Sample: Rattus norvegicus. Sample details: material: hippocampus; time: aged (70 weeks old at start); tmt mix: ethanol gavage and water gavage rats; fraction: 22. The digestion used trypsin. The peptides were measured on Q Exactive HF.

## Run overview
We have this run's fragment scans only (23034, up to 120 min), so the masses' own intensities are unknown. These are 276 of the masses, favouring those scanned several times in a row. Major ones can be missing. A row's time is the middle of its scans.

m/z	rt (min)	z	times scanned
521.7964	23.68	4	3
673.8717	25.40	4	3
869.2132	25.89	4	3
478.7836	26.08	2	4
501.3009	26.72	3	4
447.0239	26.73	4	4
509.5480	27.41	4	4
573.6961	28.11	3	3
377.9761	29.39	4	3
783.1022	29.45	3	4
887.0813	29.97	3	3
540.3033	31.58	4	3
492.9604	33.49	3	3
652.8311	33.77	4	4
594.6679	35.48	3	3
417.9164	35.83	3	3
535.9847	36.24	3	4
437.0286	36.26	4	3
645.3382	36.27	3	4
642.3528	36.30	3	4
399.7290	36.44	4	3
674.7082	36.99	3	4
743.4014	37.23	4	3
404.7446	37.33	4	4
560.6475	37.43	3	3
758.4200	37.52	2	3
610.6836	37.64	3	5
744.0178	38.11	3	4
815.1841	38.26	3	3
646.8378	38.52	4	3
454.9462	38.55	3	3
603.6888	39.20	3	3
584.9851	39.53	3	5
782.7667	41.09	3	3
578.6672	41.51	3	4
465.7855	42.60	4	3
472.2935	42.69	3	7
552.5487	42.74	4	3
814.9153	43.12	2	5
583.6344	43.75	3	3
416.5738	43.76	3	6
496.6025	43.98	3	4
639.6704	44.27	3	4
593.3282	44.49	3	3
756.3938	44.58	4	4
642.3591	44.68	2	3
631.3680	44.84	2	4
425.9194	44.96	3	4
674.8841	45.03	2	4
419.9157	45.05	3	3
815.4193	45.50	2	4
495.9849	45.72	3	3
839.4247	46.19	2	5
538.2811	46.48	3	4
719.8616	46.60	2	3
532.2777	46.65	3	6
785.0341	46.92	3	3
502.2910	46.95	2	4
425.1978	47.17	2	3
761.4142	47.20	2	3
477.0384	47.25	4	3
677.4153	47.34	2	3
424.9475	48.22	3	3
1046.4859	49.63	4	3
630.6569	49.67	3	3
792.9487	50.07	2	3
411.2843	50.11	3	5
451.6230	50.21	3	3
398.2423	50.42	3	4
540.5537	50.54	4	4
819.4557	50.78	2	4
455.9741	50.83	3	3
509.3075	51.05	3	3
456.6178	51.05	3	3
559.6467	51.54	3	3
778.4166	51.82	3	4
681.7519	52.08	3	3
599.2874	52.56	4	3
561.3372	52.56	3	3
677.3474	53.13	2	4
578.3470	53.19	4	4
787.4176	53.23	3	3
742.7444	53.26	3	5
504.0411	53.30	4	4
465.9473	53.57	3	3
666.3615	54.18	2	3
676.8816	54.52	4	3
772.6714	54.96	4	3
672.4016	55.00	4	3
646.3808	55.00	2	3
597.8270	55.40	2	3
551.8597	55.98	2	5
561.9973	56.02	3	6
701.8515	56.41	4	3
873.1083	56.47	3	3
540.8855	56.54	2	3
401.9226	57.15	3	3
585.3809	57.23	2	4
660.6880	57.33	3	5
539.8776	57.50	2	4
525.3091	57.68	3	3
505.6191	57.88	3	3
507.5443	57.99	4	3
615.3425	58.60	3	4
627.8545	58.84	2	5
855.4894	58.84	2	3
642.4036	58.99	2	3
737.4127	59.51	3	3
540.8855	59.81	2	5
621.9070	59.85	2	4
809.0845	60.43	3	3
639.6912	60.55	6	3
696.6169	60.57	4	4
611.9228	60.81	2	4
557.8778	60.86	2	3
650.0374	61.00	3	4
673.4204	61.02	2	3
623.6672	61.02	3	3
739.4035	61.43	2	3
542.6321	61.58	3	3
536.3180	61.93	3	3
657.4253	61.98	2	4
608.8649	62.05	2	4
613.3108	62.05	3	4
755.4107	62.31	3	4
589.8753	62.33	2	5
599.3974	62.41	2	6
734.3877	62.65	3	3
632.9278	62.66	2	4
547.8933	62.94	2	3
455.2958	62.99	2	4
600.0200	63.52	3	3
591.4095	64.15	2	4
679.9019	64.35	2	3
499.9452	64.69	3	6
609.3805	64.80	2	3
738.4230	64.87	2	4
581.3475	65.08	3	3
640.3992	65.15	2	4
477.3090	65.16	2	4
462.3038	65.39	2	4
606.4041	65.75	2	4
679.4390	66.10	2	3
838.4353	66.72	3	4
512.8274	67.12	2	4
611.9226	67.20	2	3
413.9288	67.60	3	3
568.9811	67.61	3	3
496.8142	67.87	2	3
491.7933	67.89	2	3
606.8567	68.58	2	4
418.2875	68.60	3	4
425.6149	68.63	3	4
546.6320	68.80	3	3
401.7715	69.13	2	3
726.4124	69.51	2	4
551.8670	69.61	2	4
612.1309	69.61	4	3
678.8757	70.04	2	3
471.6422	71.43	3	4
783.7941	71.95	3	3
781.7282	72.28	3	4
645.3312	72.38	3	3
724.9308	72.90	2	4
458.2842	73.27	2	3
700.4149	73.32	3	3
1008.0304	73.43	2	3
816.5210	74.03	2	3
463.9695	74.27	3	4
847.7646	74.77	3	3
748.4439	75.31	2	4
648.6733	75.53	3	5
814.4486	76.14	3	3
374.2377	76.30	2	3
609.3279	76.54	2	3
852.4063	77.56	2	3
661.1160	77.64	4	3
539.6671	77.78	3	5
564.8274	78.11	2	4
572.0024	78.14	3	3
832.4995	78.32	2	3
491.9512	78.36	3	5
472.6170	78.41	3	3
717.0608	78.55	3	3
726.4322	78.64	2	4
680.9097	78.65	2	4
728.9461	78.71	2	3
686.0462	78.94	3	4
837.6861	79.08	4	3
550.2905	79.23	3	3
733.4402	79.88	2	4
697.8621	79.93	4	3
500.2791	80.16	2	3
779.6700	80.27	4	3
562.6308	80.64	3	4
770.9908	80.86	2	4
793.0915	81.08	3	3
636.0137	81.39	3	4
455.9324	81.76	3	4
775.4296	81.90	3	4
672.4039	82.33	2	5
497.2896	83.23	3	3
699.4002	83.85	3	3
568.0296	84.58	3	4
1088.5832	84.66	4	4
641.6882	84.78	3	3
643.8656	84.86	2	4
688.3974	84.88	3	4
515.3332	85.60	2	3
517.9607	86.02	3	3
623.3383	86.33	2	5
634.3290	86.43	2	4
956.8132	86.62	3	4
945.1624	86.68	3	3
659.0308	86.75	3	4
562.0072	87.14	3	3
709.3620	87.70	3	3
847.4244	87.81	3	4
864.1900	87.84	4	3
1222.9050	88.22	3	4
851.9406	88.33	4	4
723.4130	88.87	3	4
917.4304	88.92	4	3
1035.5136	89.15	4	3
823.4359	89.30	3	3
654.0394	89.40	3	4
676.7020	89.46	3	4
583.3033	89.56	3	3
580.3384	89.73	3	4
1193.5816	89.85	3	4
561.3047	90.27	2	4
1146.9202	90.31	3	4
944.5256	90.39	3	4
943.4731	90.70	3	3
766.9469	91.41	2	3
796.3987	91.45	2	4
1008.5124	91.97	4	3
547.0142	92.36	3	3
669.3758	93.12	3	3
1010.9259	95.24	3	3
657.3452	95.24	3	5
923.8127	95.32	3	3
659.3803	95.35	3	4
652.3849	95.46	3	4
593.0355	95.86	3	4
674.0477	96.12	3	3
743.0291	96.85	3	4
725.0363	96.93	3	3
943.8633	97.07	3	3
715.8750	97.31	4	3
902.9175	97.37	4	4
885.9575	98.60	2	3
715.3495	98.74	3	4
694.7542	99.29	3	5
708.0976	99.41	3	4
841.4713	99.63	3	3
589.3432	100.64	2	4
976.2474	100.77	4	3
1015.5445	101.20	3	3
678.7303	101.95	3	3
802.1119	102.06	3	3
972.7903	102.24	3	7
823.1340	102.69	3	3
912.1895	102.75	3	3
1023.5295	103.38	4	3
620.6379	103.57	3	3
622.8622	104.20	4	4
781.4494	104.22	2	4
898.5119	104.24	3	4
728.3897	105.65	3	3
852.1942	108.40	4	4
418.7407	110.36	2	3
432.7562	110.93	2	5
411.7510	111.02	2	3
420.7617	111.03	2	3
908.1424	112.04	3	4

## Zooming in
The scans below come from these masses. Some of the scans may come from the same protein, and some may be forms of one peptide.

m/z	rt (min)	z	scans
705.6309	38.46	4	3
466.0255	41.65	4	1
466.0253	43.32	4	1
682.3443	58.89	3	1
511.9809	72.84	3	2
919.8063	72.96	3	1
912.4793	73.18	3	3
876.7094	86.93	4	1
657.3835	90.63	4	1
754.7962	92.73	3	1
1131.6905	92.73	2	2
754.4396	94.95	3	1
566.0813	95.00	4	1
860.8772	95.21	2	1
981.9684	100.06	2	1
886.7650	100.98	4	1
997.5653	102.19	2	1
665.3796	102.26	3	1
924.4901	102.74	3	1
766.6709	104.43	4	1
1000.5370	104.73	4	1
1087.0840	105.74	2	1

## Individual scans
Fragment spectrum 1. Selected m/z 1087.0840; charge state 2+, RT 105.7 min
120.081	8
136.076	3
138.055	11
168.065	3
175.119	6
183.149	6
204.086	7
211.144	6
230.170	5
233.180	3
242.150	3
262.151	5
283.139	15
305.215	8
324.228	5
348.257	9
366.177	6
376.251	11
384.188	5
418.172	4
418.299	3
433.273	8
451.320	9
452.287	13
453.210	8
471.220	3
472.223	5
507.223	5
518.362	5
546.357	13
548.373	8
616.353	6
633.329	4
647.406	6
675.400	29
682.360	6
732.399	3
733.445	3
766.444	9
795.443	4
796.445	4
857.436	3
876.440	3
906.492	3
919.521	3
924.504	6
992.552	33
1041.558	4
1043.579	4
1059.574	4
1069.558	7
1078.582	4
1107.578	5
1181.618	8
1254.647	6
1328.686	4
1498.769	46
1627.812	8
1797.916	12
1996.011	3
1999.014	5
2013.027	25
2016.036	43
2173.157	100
First choice: [TMTpro]-AGLEPFFDFIVSINGSR, very high
Identified fragments: 175.119 y1, 262.151 y2, 633.329 y6, 732.399 y7, 992.552 y9, 1107.578 y10, 1254.647 y11, 1498.769 y13, 1627.812 y14, 1797.916 y16, 376.251 b1, 433.273 b2, 546.357 b3, 675.400 b4, 919.521 b6, 1181.618 b8, 1328.686 b9, 348.257 a1, 518.362 a3, 647.406 a4, 2173.157 p, 507.223 PFFD internal, 120.081 F immonium, 305.215 whole tag

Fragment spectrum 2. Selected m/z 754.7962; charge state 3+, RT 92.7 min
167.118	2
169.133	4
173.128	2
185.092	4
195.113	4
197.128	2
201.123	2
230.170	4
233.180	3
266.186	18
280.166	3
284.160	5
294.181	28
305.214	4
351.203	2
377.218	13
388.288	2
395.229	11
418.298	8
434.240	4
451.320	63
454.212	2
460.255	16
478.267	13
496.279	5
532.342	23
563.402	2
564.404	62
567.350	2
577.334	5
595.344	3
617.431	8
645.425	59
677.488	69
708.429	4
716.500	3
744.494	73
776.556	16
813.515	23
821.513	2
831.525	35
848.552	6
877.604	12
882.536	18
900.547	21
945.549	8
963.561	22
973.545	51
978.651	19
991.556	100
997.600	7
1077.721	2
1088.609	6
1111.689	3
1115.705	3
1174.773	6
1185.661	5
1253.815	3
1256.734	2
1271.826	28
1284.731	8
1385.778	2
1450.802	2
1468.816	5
First choice: [TMTpro]-LNIVSC[Carbamidomethyl]PPVTTVLIK[TMTpro], very high
Identified fragments: 451.320 y1, 564.404 y2, 677.488 y3, 776.556 y4, 877.604 y5, 978.651 y6, 1077.721 y7, 1174.773 y8, 1271.826 y9, 418.298 b1, 532.342 b2, 645.425 b3, 744.494 b4, 831.525 b5, 991.556 b6, 1088.609 b7, 1185.661 b8, 1284.731 b9, 1385.778 b10, 1253.815 y9-H2O, 813.515 b5-H2O, 973.545 b6-H2O, 1468.816 b11-H2O, 617.431 a3, 716.500 a4, 963.561 a6, 1256.734 a9, 167.118 PP-CO internal, 169.133 PV-CO internal, 173.128 VT-CO internal, 195.113 PP internal, 197.128 PV internal, 201.123 VT internal, 294.181 PPV internal, 395.229 PPVT internal, 454.212 C[Carbamidomethyl]PPV internal, 496.279 PPVTT internal, 595.344 PPVTTV internal, 305.214 whole tag

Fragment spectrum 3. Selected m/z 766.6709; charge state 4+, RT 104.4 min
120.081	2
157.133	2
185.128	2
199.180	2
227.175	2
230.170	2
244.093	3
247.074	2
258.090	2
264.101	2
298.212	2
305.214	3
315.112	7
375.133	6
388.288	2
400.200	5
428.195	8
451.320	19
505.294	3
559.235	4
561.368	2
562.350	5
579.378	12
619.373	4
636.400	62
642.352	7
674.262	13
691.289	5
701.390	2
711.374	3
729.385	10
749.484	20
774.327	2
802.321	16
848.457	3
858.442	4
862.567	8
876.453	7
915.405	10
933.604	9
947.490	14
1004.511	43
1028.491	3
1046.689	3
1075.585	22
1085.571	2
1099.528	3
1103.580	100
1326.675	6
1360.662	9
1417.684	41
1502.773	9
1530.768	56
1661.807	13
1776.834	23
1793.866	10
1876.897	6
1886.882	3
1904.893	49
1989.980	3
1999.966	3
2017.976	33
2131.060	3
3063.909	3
First choice: [TMTpro]-AEHSFAGVPC[Carbamidomethyl]GIMDQLIALLGQK[TMTpro], very high
Identified fragments: 451.320 y1, 579.378 y2, 636.400 y3, 749.484 y4, 862.567 y5, 933.604 y6, 1046.689 y7, 505.294 b2, 642.352 b3, 729.385 b4, 876.453 b5, 947.490 b6, 1004.511 b7, 1103.580 b8, 1360.662 b10, 1417.684 b11, 1530.768 b12, 1661.807 b13, 1776.834 b14, 1904.893 b15, 2017.976 b16, 2131.060 b17, 561.368 y2-H2O, 562.350 y2-NH3, 619.373 y3-NH3, 711.374 b4-H2O, 858.442 b5-H2O, 1085.571 b8-H2O, 1886.882 b15-H2O, 1999.966 b16-H2O, 701.390 a4, 848.457 a5, 1075.585 a8, 1502.773 a12, 1876.897 a15, 1989.980 a16, 157.133 IA-CO internal, 185.128 IA internal, 199.180 LI-CO internal, 227.175 LI internal, 244.093 DQ internal, 247.074 MD internal, 258.090 PC[Carbamidomethyl] internal, 298.212 LIA internal, 315.112 PC[Carbamidomethyl]G internal, 375.133 MDQ internal, 428.195 PC[Carbamidomethyl]GI internal, 559.235 PC[Carbamidomethyl]GIM internal, 674.262 PC[Carbamidomethyl]GIMD internal, 120.081 F immonium, 305.214 whole tag

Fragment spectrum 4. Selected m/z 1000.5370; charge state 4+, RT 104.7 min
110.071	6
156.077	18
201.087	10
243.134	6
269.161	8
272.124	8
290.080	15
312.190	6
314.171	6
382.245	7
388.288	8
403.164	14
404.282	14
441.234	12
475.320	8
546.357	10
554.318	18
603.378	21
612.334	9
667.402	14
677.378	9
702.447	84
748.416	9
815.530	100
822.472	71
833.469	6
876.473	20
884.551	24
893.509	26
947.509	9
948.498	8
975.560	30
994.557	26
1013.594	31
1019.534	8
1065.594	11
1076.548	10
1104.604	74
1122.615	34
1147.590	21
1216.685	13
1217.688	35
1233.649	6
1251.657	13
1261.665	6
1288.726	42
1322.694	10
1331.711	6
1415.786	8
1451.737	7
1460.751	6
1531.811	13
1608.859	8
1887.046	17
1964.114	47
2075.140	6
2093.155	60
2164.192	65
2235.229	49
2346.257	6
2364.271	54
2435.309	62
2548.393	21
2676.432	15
First choice: [TMTpro]-VAAGVLC[Carbamidomethyl]ELAQDK[TMTpro]EAAEAIEAEGATAPLTELLH, very high
Identified fragments: 156.077 y1, 269.161 y2, 382.245 y3, 612.334 y5, 822.472 y7, 893.509 y8, 994.557 y9, 1065.594 y10, 1122.615 y11, 1251.657 y12, 1322.694 y13, 1451.737 y14, 404.282 b1, 475.320 b2, 546.357 b3, 603.378 b4, 702.447 b5, 815.530 b6, 975.560 b7, 1104.604 b8, 1217.688 b9, 1288.726 b10, 1531.811 b12, 1964.114 b13, 2093.155 b14, 2164.192 b15, 2235.229 b16, 2364.271 b17, 2435.309 b18, 2548.393 b19, 1233.649 y12-H2O, 2075.140 b14-H2O, 2346.257 b17-H2O, 201.087 EA internal, 243.134 EL internal, 272.124 EAA internal, 290.080 C[Carbamidomethyl]E internal, 312.190 PLT internal, 314.171 ELA internal, 403.164 LC[Carbamidomethyl]E internal, 441.234 PLTE internal, 554.318 PLTEL internal, 667.402 PLTELL internal, 677.378 DK[TMTpro]E internal, 748.416 DK[TMTpro]EA internal, 110.071 H immonium

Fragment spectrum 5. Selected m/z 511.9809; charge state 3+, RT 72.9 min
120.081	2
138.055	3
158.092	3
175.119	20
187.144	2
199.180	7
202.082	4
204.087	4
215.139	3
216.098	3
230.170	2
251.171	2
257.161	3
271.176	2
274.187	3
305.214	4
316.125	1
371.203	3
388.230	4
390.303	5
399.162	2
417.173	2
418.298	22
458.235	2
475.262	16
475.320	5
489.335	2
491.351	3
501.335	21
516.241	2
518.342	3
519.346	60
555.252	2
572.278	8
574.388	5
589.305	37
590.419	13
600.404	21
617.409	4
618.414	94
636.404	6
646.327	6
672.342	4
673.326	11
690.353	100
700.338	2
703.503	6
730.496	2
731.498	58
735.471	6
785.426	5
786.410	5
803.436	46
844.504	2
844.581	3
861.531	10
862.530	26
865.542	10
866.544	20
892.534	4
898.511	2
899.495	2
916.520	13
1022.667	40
First choice: [TMTpro]-LTVLITNSNVR, very high
Identified fragments: 175.119 y1, 274.187 y2, 388.230 y3, 475.262 y4, 589.305 y5, 690.353 y6, 803.436 y7, 916.520 y8, 418.298 b1, 519.346 b2, 618.414 b3, 731.498 b4, 844.581 b5, 158.092 y1-NH3, 257.161 y2-NH3, 371.203 y3-NH3, 458.235 y4-NH3, 572.278 y5-NH3, 672.342 y6-H2O, 673.326 y6-NH3, 785.426 y7-H2O, 786.410 y7-NH3, 898.511 y8-H2O, 899.495 y8-NH3, 501.335 b2-H2O, 600.404 b3-H2O, 390.303 a1, 491.351 a2, 590.419 a3, 703.503 a4, 187.144 IT-CO internal, 202.082 NS internal, 215.139 IT internal, 216.098 TN internal, 316.125 NSN internal, 417.173 TNSN internal, 305.214 whole tag

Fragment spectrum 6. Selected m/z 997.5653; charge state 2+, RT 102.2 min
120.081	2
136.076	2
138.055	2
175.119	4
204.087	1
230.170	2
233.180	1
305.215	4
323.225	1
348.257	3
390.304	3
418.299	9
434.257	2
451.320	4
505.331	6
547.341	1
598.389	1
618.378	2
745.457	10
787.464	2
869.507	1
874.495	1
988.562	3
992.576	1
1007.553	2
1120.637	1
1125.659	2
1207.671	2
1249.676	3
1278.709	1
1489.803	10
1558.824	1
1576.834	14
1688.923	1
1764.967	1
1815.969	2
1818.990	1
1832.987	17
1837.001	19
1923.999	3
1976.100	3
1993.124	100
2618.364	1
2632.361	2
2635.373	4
First choice: [TMTpro]-ISPNASLFDAVSSLIR, very high
Identified fragments: 175.119 y1, 745.457 y7, 1007.553 y9, 1120.637 y10, 1207.671 y11, 1278.709 y12, 1489.803 y14, 1576.834 y15, 418.299 b1, 505.331 b2, 787.464 b5, 874.495 b6, 1249.676 b9, 1558.824 y15-H2O, 1688.923 b14-H2O, 390.304 a1, 988.562 p-H2O^2+, 120.081 F immonium, 305.215 whole tag

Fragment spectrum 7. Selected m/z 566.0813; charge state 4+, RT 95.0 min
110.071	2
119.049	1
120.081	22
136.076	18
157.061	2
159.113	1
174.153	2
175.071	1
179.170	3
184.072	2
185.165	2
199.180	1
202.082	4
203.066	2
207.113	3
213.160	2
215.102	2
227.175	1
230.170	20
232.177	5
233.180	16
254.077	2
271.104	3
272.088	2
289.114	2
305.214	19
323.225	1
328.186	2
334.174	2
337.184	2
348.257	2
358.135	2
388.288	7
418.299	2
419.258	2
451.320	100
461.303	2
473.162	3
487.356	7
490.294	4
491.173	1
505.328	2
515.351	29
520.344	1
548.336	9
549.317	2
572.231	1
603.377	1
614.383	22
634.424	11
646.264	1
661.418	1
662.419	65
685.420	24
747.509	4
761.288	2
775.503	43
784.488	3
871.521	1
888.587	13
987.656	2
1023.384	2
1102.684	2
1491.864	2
First choice: [TMTpro]-PLFIIVDSSNSVAYK[TMTpro], very high
Identified fragments: 451.320 y1, 614.383 y2, 685.420 y3, 784.488 y4, 871.521 y5, 515.351 b2, 662.419 b3, 775.503 b4, 888.587 b5, 987.656 b6, 1102.684 b7, 487.356 a2, 634.424 a3, 747.509 a4, 157.061 SS-H2O internal, 175.071 SS internal, 184.072 SN-H2O internal, 185.165 IV-CO internal, 199.180 II-CO internal, 202.082 SN internal, 203.066 DS internal, 213.160 IV internal, 215.102 VD internal, 227.175 II internal, 271.104 SSN-H2O internal, 289.114 SSN internal, 328.186 IVD internal, 334.174 VAY internal, 120.081 F immonium, 136.076 Y immonium, 305.214 whole tag

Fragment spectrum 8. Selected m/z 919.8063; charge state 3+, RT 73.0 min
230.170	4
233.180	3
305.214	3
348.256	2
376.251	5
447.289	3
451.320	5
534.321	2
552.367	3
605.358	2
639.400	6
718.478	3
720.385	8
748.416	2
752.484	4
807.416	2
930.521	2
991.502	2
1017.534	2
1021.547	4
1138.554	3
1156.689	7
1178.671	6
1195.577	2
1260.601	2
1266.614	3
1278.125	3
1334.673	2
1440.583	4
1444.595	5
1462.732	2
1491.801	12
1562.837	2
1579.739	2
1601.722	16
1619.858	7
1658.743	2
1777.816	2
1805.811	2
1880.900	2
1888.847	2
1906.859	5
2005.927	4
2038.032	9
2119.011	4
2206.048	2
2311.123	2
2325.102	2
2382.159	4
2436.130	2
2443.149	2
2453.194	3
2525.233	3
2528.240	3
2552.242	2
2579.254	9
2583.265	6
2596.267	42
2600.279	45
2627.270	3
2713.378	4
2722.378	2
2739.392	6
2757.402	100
First choice: [TMTpro]-AASADSTTEGAPTDGFTVLSTK[TMTpro] with a sodium ion in place of a proton (+21.982 Da); the site is not settled, high
Identified fragments: 451.320 y1, 552.367 y2, 639.400 y3, 752.484 y4, 1156.689 y8, 1491.801 y11, 1562.837 y12, 1619.858 y13, 2038.032 y17, 2311.123 y20, 2382.159 y21, 376.251 b1, 447.289 b2, 534.321 b3, 605.358 b4, 720.385 b5, 807.416 b6, 1138.554 b9, 1195.577 b10, 1266.614 b11, 1601.722 b14, 1658.743 b15, 1805.811 b16, 1906.859 b17, 2005.927 b18, 2119.011 b19, 2206.048 b20, 991.502 b8-H2O, 1888.847 b17-H2O, 348.256 a1, 1777.816 a16, 2757.402 p, 305.214 whole tag

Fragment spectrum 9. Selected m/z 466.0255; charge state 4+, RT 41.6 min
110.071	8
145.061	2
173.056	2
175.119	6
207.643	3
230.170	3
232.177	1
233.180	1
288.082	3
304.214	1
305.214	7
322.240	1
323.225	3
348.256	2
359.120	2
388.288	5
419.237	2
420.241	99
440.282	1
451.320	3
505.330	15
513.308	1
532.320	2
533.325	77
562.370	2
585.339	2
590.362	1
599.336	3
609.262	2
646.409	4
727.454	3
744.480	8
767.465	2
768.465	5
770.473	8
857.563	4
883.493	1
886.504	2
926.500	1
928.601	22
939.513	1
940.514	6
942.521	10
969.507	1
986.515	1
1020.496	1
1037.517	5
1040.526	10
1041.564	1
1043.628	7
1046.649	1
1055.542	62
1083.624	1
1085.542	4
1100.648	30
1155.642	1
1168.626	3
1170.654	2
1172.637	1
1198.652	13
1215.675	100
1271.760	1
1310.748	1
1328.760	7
First choice: [TMTpro]-DIIN[Deamidated]GDAIHK[TMTpro]R, high
Identified fragments: 175.119 y1, 304.214 y2^2+, 744.480 y3, 857.563 y4, 928.601 y5, 1043.628 y6, 1100.648 y7, 1215.675 y8, 1328.760 y9, 420.241 b1, 533.325 b2, 646.409 b3, 727.454 y3-NH3, 513.308 y6-H2O^2+, 1083.624 y7-NH3, 1198.652 y8-NH3, 599.336 y8-H2O^2+, 1310.748 y9-H2O, 986.515 b7-H2O, 505.330 a2, 145.061 N[Deamidated]G-CO internal, 173.056 N[Deamidated]G internal, 288.082 N[Deamidated]GD internal, 359.120 N[Deamidated]GDA internal, 110.071 H immonium, 305.214 whole tag

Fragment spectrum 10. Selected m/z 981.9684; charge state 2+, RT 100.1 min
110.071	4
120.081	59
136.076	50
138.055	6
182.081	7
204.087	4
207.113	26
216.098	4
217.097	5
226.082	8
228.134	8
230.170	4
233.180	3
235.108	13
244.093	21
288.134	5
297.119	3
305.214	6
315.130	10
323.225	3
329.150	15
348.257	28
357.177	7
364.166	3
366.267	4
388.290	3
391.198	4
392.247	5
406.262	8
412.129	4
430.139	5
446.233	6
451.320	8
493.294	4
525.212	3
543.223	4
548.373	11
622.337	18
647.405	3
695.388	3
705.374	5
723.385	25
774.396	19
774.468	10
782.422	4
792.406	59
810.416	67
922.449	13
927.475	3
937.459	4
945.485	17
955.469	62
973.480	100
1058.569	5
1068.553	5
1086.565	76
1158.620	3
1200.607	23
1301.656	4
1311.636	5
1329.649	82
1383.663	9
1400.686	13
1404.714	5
First choice: [TMTpro]-TSETSYLNEAFSFY, very high
Identified fragments: 182.081 y1, 329.150 y2, 406.262 b1, 493.294 b2, 622.337 b3, 723.385 b4, 810.416 b5, 973.480 b6, 1086.565 b7, 1200.607 b8, 1329.649 b9, 1400.686 b10, 705.374 b4-H2O, 792.406 b5-H2O, 955.469 b6-H2O, 1068.553 b7-H2O, 1311.636 b9-H2O, 1383.663 b10-NH3, 695.388 a4, 782.422 a5, 945.485 a6, 1058.569 a7, 1301.656 a9, 207.113 FS-CO internal, 216.098 NE-CO internal, 217.097 FS-H2O internal, 226.082 NE-H2O internal, 228.134 LN internal, 235.108 FS internal, 244.093 NE internal, 297.119 NEA-H2O internal, 315.130 NEA internal, 357.177 LNE internal, 391.198 YLN internal, 120.081 F immonium, 136.076 Y immonium, 305.214 whole tag

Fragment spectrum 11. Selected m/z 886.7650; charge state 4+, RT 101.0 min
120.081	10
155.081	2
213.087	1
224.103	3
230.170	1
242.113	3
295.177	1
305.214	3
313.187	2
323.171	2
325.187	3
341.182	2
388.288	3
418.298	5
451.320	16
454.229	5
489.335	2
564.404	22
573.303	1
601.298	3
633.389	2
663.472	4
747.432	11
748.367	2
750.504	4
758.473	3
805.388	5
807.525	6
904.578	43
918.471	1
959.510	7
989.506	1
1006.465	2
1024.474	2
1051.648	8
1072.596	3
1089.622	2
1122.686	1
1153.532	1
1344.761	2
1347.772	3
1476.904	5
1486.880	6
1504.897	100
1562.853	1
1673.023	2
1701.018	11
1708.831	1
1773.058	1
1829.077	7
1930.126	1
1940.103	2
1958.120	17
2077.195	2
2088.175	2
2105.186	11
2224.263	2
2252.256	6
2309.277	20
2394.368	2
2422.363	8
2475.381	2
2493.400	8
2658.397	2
First choice: [TMTpro]-IAGSNPDLK[TMTpro]PVQEFFGLAFPGSVLK[TMTpro], very high
Identified fragments: 451.320 y1, 564.404 y2, 663.472 y3, 750.504 y4, 807.525 y5, 904.578 y6, 1051.648 y7, 1122.686 y8, 418.298 b1, 489.335 b2, 633.389 b4, 747.432 b5, 959.510 b7, 1072.596 b8, 1504.897 b9, 1701.018 b11, 1829.077 b12, 1958.120 b13, 2105.186 b14, 2252.256 b15, 2309.277 b16, 2422.363 b17, 2493.400 b18, 1486.880 b9-H2O, 1940.103 b13-H2O, 2088.175 b14-NH3, 2475.381 b18-H2O, 1476.904 a9, 1673.023 a11, 1930.126 a13, 2077.195 a14, 2224.263 a15, 2394.368 a17, 155.081 PG internal, 213.087 PD internal, 224.103 PGS-H2O internal, 242.113 PGS internal, 325.187 PVQ internal, 341.182 PGSV internal, 454.229 PVQE internal, 601.298 PVQEF internal, 748.367 PVQEFF internal, 758.473 PDLK[TMTpro] internal, 120.081 F immonium, 305.214 whole tag

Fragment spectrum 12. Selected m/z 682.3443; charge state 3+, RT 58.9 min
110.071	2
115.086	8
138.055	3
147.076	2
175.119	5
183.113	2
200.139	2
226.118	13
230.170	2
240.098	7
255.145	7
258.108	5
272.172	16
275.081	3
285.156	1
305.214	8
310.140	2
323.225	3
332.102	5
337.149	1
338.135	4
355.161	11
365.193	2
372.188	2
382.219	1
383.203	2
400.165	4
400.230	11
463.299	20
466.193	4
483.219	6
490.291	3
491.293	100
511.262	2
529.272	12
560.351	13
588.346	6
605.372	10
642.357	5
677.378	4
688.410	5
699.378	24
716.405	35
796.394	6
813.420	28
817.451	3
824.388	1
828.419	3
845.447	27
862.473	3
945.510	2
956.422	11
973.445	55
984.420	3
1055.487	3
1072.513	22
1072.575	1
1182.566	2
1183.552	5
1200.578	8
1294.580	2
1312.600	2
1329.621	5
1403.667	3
First choice: [TMTpro]-WPQEQVC[Carbamidomethyl]NGLEQPR, very high
Identified fragments: 175.119 y1, 272.172 y2, 400.230 y3, 529.272 y4, 642.357 y5, 699.378 y6, 813.420 y7, 973.445 y8, 1072.513 y9, 1200.578 y10, 1329.621 y11, 491.293 b1, 588.346 b2, 716.405 b3, 845.447 b4, 1072.575 b6, 1403.667 b9, 255.145 y2-NH3, 382.219 y3-H2O, 383.203 y3-NH3, 511.262 y4-H2O, 796.394 y7-NH3, 956.422 y8-NH3, 1055.487 y9-NH3, 1182.566 y10-H2O, 1183.552 y10-NH3, 1312.600 y11-NH3, 828.419 b4-NH3, 463.299 a1, 560.351 a2, 688.410 a3, 817.451 a4, 226.118 PQ internal, 240.098 QE-H2O internal, 258.108 QE internal, 275.081 C[Carbamidomethyl]N internal, 285.156 NGL internal, 332.102 C[Carbamidomethyl]NG internal, 337.149 PQE-H2O internal, 355.161 PQE internal, 483.219 PQEQ internal, 305.214 whole tag

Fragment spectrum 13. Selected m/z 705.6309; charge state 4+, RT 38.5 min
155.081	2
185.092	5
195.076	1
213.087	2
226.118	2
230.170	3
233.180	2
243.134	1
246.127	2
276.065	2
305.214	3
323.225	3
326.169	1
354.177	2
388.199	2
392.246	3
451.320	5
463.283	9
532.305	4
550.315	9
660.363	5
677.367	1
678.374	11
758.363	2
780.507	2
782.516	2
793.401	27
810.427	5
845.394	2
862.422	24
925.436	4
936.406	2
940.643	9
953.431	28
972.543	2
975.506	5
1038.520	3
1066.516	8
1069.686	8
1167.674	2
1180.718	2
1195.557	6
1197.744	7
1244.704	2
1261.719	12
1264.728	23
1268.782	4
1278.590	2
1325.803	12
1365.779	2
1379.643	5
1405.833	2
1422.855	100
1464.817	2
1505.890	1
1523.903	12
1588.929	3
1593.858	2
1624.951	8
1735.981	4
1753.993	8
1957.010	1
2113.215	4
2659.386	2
First choice: [TMTpro]-SASQDC[Carbamidomethyl]IETTPGAQEGK[TMTpro]K[TMTpro], very high
Identified fragments: 451.320 y1, 940.643 y3, 1069.686 y4, 1197.744 y5, 1268.782 y6, 1325.803 y7, 1422.855 y8, 1523.903 y9, 1624.951 y10, 1753.993 y11, 392.246 b1, 463.283 b2, 550.315 b3, 678.374 b4, 793.401 b5, 953.431 b6, 1066.516 b7, 1195.557 b8, 1180.718 y5-NH3, 1405.833 y8-NH3, 1505.890 y9-H2O, 1735.981 y11-H2O, 532.305 b3-H2O, 660.363 b4-H2O, 936.406 b6-NH3, 1278.590 b9-H2O, 1379.643 b10-H2O, 925.436 a6, 1038.520 a7, 155.081 PG internal, 226.118 PGA internal, 243.134 IE internal, 276.065 DC[Carbamidomethyl] internal, 354.177 PGAQ internal, 305.214 whole tag

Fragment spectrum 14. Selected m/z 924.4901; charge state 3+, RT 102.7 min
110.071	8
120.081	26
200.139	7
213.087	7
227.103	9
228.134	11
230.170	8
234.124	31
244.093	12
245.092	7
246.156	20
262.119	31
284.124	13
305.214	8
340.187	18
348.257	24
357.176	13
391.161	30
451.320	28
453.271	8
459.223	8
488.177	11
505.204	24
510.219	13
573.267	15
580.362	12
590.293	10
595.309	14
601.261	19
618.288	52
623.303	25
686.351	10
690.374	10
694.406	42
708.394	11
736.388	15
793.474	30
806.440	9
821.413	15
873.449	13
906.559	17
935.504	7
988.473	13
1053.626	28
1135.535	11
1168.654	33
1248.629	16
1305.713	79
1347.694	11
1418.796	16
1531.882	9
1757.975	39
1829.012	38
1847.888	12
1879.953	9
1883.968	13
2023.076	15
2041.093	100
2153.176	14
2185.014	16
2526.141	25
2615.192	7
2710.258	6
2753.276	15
First choice: NFENLIPDAPELIHDFLVNEK[TMTpro], very high
Identified fragments: 451.320 y1, 580.362 y2, 694.406 y3, 793.474 y4, 906.559 y5, 1053.626 y6, 1168.654 y7, 1305.713 y8, 1418.796 y9, 1531.882 y10, 1757.975 y12, 1829.012 y13, 2041.093 y15, 262.119 b2, 391.161 b3, 505.204 b4, 618.288 b5, 2023.076 y15-H2O, 245.092 b2-NH3, 488.177 b4-NH3, 601.261 b5-NH3, 1847.888 b16-H2O, 234.124 a2, 590.293 a5, 200.139 NL-CO internal, 213.087 PD internal, 227.103 PE internal, 228.134 NL internal, 244.093 EN internal, 284.124 PDA internal, 340.187 PEL internal, 357.176 ENL internal, 453.271 PELI internal, 510.219 PDAPE internal, 623.303 PDAPEL internal, 110.071 H immonium, 120.081 F immonium, 305.214 whole tag

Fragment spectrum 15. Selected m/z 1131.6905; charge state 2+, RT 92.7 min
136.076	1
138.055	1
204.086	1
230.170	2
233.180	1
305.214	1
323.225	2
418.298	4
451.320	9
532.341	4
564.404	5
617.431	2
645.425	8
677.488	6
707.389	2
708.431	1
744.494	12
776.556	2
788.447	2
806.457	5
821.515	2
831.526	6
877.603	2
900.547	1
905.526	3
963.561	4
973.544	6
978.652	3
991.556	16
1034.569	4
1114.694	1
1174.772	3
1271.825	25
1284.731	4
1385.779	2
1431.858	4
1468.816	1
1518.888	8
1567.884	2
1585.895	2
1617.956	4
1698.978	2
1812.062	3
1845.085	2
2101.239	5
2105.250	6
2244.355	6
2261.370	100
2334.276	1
Same neutral mass as scan 2, at another charge and at about the same time. Recurring here: that scan's y1, y2, y3, y4, y5, y6, y8 and y9.
First choice: [TMTpro]-LNIVSC[Carbamidomethyl]PPVTTVLIK[TMTpro], very high
Identified fragments: 451.320 y1, 564.404 y2, 677.488 y3, 776.556 y4, 877.603 y5, 978.652 y6, 1174.772 y8, 1271.825 y9, 1431.858 y10, 1518.888 y11, 1617.956 y12, 1845.085 y14, 418.298 b1, 532.341 b2, 645.425 b3, 744.494 b4, 831.526 b5, 991.556 b6, 1284.731 b9, 1385.779 b10, 1585.895 b12, 1698.978 b13, 1812.062 b14, 973.544 b6-H2O, 1468.816 b11-H2O, 1567.884 b12-H2O, 617.431 a3, 963.561 a6, 305.214 whole tag

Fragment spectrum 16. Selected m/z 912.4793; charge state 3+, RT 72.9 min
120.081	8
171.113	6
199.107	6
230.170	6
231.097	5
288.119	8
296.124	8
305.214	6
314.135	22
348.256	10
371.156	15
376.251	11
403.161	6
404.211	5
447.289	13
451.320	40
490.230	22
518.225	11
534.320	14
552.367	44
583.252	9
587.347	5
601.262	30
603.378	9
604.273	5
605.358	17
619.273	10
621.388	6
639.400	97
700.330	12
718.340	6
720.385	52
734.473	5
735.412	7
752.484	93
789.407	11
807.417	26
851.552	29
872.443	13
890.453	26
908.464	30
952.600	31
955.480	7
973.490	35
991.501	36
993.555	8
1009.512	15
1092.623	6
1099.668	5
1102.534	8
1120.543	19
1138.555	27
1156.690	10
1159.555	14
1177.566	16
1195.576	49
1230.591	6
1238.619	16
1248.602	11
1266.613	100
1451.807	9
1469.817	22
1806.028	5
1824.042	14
Compared with scan 8, the neutral mass is about 21.98 Da lighter. Recurring here: scan 8's b9, b10, b11, y1, y2, y3, y4 and y8. Moved by the same mass: that scan's y11 to 1469.817.
First choice: [TMTpro]-AASADSTTEGAPTDGFTVLSTK[TMTpro], very high
Identified fragments: 451.320 y1, 552.367 y2, 639.400 y3, 752.484 y4, 851.552 y5, 952.600 y6, 1099.668 y7, 1156.690 y8, 1469.817 y11, 735.412 y11^2+, 376.251 b1, 447.289 b2, 534.320 b3, 605.358 b4, 720.385 b5, 807.417 b6, 908.464 b7, 1009.512 b8, 1138.555 b9, 1195.576 b10, 1266.613 b11, 621.388 y3-H2O, 734.473 y4-H2O, 1451.807 y11-H2O, 587.347 b4-H2O, 789.407 b6-H2O, 890.453 b7-H2O, 991.501 b8-H2O, 1120.543 b9-H2O, 1177.566 b10-H2O, 1248.602 b11-H2O, 348.256 a1, 1238.619 a11, 171.113 PT-CO internal, 199.107 PT internal, 231.097 TE internal, 288.119 TEG internal, 296.124 PTD-H2O internal, 314.135 PTD internal, 371.156 PTDG internal, 518.225 PTDGF internal, 619.273 PTDGFT internal, 120.081 F immonium, 305.214 whole tag

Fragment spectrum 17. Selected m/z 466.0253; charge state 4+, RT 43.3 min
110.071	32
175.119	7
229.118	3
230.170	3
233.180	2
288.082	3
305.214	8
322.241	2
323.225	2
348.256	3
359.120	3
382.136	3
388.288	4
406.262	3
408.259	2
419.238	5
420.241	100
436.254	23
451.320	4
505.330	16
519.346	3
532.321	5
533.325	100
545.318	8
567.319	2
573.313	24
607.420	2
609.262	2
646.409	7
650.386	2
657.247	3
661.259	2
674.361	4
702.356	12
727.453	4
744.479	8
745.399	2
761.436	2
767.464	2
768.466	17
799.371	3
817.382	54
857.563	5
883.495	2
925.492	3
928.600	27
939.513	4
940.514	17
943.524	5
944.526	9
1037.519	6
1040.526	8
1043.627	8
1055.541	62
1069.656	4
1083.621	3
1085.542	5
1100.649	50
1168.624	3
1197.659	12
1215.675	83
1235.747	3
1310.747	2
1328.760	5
The same precursor as scan 9, but 2 min later. Shared peaks include that scan's y1, y3, y4, y5, y6, y7, y8 and y9.
First choice: [TMTpro]-DIIN[Deamidated]GDAIHK[TMTpro]R, very high
Identified fragments: 175.119 y1, 607.420 y2, 744.479 y3, 857.563 y4, 928.600 y5, 1043.627 y6, 1100.649 y7, 1215.675 y8, 1328.760 y9, 420.241 b1, 533.325 b2, 646.409 b3, 761.436 b4, 727.453 y3-NH3, 1083.621 y7-NH3, 1197.659 y8-H2O, 1310.747 y9-H2O, 505.330 a2, 229.118 IN[Deamidated] internal, 288.082 N[Deamidated]GD internal, 359.120 N[Deamidated]GDA internal, 110.071 H immonium, 305.214 whole tag

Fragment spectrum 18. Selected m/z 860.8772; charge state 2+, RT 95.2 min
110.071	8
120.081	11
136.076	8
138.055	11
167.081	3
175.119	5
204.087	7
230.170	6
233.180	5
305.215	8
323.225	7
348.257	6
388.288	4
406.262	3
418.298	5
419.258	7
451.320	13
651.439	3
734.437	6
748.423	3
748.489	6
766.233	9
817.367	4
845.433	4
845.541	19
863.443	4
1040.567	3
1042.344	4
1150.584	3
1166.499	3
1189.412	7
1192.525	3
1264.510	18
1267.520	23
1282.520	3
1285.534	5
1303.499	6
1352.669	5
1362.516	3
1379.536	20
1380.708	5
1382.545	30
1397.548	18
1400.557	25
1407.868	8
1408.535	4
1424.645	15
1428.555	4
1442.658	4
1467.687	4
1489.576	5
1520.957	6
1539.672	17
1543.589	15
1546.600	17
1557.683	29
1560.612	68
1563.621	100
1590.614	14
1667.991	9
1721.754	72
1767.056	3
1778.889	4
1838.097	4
First choice: [TMTpro]-NIFFENSMDDY, carrying a sodium ion in place of a proton (+21.982 Da) at an undetermined site, low
Identified fragments: 766.233 y6, 1042.344 y8, 1189.412 y9, 419.258 b1, 1424.645 b9, 1539.672 b10, 120.081 F immonium, 136.076 Y immonium, 305.215 whole tag

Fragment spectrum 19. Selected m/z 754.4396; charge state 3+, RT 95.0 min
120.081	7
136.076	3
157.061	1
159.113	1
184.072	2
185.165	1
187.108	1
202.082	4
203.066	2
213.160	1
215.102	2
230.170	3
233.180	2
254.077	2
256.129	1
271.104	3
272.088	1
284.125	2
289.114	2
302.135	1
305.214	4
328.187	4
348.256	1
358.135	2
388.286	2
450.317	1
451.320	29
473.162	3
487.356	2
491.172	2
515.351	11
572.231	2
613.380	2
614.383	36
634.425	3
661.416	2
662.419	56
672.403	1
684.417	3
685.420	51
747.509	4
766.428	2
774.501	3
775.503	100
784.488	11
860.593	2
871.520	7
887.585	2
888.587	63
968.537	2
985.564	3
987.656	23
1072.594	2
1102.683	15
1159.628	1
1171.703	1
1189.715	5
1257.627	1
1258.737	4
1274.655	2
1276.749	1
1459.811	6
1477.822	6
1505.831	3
Same neutral mass as scan 7, in a different charge state and at about the same time. Shared peaks include scan 7's b5, b6, b7, y1, y2, y3, y4 and y5.
First choice: [TMTpro]-PLFIIVDSSNSVAYK[TMTpro], very high
Identified fragments: 451.320 y1, 614.383 y2, 685.420 y3, 784.488 y4, 871.520 y5, 985.564 y6, 1072.594 y7, 1159.628 y8, 1274.655 y9, 515.351 b2, 662.419 b3, 775.503 b4, 888.587 b5, 987.656 b6, 1102.683 b7, 1189.715 b8, 1276.749 b9, 1477.822 b11, 968.537 y6-NH3, 1257.627 y9-NH3, 1171.703 b8-H2O, 1258.737 b9-H2O, 1459.811 b11-H2O, 487.356 a2, 634.425 a3, 747.509 a4, 860.593 a5, 159.113 SV-CO internal, 184.072 SN-H2O internal, 185.165 IV-CO internal, 187.108 SV internal, 202.082 SN internal, 203.066 DS internal, 213.160 IV internal, 215.102 VD internal, 271.104 SSN-H2O internal, 284.125 VDS-H2O internal, 289.114 SSN internal, 302.135 VDS internal, 328.187 IVD internal, 120.081 F immonium, 136.076 Y immonium, 305.214 whole tag

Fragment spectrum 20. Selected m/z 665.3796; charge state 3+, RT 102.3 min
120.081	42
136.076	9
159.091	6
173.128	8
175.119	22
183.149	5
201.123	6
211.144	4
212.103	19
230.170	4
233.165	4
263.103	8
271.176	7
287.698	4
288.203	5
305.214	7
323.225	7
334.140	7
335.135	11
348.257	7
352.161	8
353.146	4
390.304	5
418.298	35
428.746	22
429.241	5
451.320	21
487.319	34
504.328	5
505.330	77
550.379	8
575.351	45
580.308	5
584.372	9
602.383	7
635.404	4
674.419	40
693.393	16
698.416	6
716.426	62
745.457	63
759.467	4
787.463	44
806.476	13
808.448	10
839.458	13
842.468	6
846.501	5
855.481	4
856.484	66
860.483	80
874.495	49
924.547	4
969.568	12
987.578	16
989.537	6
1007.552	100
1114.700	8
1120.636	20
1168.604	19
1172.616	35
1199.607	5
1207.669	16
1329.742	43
Same neutral mass as scan 6, at another charge and at about the same time. Recurring here: scan 6's b2, b5, b6, y1, y7, y9, y10 and y11.
First choice: [TMTpro]-ISPNASLFDAVSSLIR, very high
Identified fragments: 175.119 y1, 288.203 y2, 575.351 y5, 674.419 y6, 745.457 y7, 860.483 y8, 1007.552 y9, 1120.636 y10, 1207.669 y11, 418.298 b1, 505.330 b2, 602.383 b3, 716.426 b4, 787.463 b5, 874.495 b6, 987.578 b7, 271.176 y2-NH3, 842.468 y8-H2O, 989.537 y9-H2O, 487.319 b2-H2O, 584.372 b3-H2O, 698.416 b4-H2O, 856.484 b6-H2O, 969.568 b7-H2O, 390.304 a1, 759.467 a5, 846.501 a6, 173.128 SL-CO internal, 201.123 SL internal, 212.103 PN internal, 263.103 FD internal, 334.140 FDA internal, 120.081 F immonium, 305.214 whole tag

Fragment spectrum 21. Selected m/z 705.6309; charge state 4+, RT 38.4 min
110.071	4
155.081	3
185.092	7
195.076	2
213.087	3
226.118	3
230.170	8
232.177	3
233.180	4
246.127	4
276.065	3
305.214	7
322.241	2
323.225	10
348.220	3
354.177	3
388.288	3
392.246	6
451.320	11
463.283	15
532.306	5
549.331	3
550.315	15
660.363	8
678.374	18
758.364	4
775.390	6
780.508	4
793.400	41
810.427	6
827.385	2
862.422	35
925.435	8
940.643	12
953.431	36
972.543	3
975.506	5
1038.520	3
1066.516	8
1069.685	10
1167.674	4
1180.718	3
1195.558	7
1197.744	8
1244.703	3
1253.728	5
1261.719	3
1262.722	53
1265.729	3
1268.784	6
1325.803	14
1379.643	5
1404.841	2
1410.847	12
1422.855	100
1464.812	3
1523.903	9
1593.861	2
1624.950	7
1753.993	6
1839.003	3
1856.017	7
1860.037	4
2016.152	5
The same precursor as scan 13 and at about the same time. The peaks in common include that scan's y4, y5, y6, y7, y8, y9, y10 and y11.
First choice: [TMTpro]-SASQDC[Carbamidomethyl]IETTPGAQEGK[TMTpro]K[TMTpro], very high
Identified fragments: 451.320 y1, 940.643 y3, 1069.685 y4, 1197.744 y5, 1268.784 y6, 1325.803 y7, 1422.855 y8, 1523.903 y9, 1624.950 y10, 1753.993 y11, 392.246 b1, 463.283 b2, 550.315 b3, 678.374 b4, 793.400 b5, 953.431 b6, 1066.516 b7, 1195.558 b8, 1180.718 y5-NH3, 1404.841 y8-H2O, 532.306 b3-H2O, 660.363 b4-H2O, 775.390 b5-H2O, 1379.643 b10-H2O, 925.435 a6, 1038.520 a7, 155.081 PG internal, 226.118 PGA internal, 276.065 DC[Carbamidomethyl] internal, 354.177 PGAQ internal, 305.214 whole tag

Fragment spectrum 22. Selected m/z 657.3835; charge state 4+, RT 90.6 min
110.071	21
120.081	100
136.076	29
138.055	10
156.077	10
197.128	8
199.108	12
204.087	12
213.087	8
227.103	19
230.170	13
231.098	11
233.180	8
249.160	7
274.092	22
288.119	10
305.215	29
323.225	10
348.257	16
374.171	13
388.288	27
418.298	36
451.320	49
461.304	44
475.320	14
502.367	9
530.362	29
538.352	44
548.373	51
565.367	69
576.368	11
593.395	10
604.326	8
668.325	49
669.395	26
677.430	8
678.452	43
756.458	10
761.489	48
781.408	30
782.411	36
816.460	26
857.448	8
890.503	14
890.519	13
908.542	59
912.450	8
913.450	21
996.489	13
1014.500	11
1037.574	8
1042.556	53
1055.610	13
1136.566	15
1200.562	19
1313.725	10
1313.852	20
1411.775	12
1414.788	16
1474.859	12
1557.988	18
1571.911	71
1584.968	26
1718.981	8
First choice: [TMTpro]-LFITEFPK[TMTpro]PEFMSK[TMTpro], very high
Identified fragments: 451.320 y1, 538.352 y2, 669.395 y3, 816.460 y4, 1042.556 y6, 1474.859 y7, 1571.911 y8, 1718.981 y9, 418.298 b1, 565.367 b2, 678.452 b3, 908.542 b5, 1055.610 b6, 1584.968 b8, 761.489 b4-H2O, 199.108 PE-CO internal, 213.087 TE-H2O internal, 227.103 PE internal, 231.098 TE internal, 374.171 EFP internal, 502.367 PK[TMTpro]-CO internal, 530.362 PK[TMTpro] internal, 677.430 FPK[TMTpro] internal, 756.458 PK[TMTpro]PE internal, 120.081 F immonium, 305.215 whole tag

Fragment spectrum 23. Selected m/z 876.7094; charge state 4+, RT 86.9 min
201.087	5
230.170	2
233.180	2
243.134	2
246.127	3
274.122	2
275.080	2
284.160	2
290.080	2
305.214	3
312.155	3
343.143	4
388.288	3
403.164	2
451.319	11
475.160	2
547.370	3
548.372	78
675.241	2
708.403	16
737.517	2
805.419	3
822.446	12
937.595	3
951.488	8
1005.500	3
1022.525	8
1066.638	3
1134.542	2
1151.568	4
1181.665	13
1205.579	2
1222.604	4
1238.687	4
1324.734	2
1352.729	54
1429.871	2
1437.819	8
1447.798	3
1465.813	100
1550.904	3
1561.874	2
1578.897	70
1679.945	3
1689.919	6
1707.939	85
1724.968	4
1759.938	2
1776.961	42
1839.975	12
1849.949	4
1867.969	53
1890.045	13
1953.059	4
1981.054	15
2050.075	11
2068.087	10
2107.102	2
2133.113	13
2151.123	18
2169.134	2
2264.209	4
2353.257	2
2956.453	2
First choice: [TMTpro]-K[TMTpro]AEEDGNLLEC[Carbamidomethyl]ISTLAEAENC[Carbamidomethyl]PK[TMTpro], very high
Identified fragments: 451.319 y1, 548.372 y2, 708.403 y3, 822.446 y4, 951.488 y5, 1022.525 y6, 1151.568 y7, 1222.604 y8, 737.517 b1, 937.595 b3, 1066.638 b4, 1181.665 b5, 1238.687 b6, 1352.729 b7, 1465.813 b8, 1578.897 b9, 1707.939 b10, 1867.969 b11, 1981.054 b12, 2068.087 b13, 2169.134 b14, 2353.257 b16, 2956.453 b21, 805.419 y4-NH3, 1005.500 y6-NH3, 1134.542 y7-NH3, 1205.579 y8-NH3, 1447.798 b8-H2O, 1561.874 b9-NH3, 1689.919 b10-H2O, 1849.949 b11-H2O, 2050.075 b13-H2O, 2151.123 b14-H2O, 2264.209 b15-H2O, 1324.734 a7, 1437.819 a8, 1550.904 a9, 1679.945 a10, 1839.975 a11, 1953.059 a12, 201.087 AE internal, 243.134 LE internal, 246.127 C[Carbamidomethyl]I-CO internal, 274.122 C[Carbamidomethyl]I internal, 275.080 NC[Carbamidomethyl] internal, 290.080 EC[Carbamidomethyl] internal, 403.164 LEC[Carbamidomethyl] internal, 475.160 AENC[Carbamidomethyl] internal, 305.214 whole tag

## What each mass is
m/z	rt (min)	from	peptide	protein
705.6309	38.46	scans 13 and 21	[TMTpro]-SASQDC[Carbamidomethyl]IETTPGAQEGK[TMTpro]K[TMTpro]	Apba2
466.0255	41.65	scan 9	[TMTpro]-DIIN[Deamidated]GDAIHK[TMTpro]R	Scai
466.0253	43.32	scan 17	[TMTpro]-DIIN[Deamidated]GDAIHK[TMTpro]R	Scai
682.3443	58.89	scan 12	[TMTpro]-WPQEQVC[Carbamidomethyl]NGLEQPR	Apba2
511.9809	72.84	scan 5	[TMTpro]-LTVLITNSNVR	Galk1
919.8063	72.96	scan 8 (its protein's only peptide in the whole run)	[TMTpro]-AASADSTTEGAPTDGFTVLSTK[TMTpro] plus a sodium ion in place of a proton (+21.982 Da), site not determined	Macroh2a1 (rests on one peptide)
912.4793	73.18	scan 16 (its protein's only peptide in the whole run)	[TMTpro]-AASADSTTEGAPTDGFTVLSTK[TMTpro]	Macroh2a1 (rests on one peptide)
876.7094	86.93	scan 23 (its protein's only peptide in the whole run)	[TMTpro]-K[TMTpro]AEEDGNLLEC[Carbamidomethyl]ISTLAEAENC[Carbamidomethyl]PK[TMTpro]	Pnma8b (rests on one peptide)
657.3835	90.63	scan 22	[TMTpro]-LFITEFPK[TMTpro]PEFMSK[TMTpro]	Prkag1
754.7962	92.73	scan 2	[TMTpro]-LNIVSC[Carbamidomethyl]PPVTTVLIK[TMTpro]	Apba2
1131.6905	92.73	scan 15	[TMTpro]-LNIVSC[Carbamidomethyl]PPVTTVLIK[TMTpro]	Apba2
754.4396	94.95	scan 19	[TMTpro]-PLFIIVDSSNSVAYK[TMTpro]	Scai
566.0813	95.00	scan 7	[TMTpro]-PLFIIVDSSNSVAYK[TMTpro]	Scai
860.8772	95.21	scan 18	[TMTpro]-NIFFENSMDDY plus a sodium ion in place of a proton (+21.982 Da), site not determined (only a guess)	Scai, if the peptide is right
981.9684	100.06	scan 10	[TMTpro]-TSETSYLNEAFSFY	Scai
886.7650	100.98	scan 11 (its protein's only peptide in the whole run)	[TMTpro]-IAGSNPDLK[TMTpro]PVQEFFGLAFPGSVLK[TMTpro]	Abca1 (rests on one peptide)
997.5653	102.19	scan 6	[TMTpro]-ISPNASLFDAVSSLIR	Prkag1
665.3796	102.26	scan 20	[TMTpro]-ISPNASLFDAVSSLIR	Prkag1
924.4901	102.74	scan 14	NFENLIPDAPELIHDFLVNEK[TMTpro]	Copb1
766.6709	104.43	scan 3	[TMTpro]-AEHSFAGVPC[Carbamidomethyl]GIMDQLIALLGQK[TMTpro]	Galk1
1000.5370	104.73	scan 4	[TMTpro]-VAAGVLC[Carbamidomethyl]ELAQDK[TMTpro]EAAEAIEAEGATAPLTELLH	Ctnnb1
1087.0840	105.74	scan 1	[TMTpro]-AGLEPFFDFIVSINGSR	Gorasp2

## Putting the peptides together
- Scans 2, 12, 13, 15 and 21: 3 peptides of Amyloid-beta A4 precursor protein-binding family A member 2 (Apba2, O35431). These scans cover residues 314-327, 479-496 and 650-664 of its 750 residues.
- Scans 3 and 5: 2 peptides of Galactokinase (Galk1, A0A8I6ARU6). These scans cover residues 173-195 and 218-228 of its 441 residues.
- Scans 6, 20 and 22: 2 peptides of 5'-AMP-activated protein kinase subunit gamma-1 (Prkag1, P80385). These scans cover residues 131-146 and 177-190 of its 330 residues.
- Scans 7, 9, 10, 17 and 19: 3 peptides of Protein SCAI (Scai, A0A8I6GB80). These scans cover residues 142-155, 397-407 and 429-443 of its 607 residues. Scan 18 may belong here too.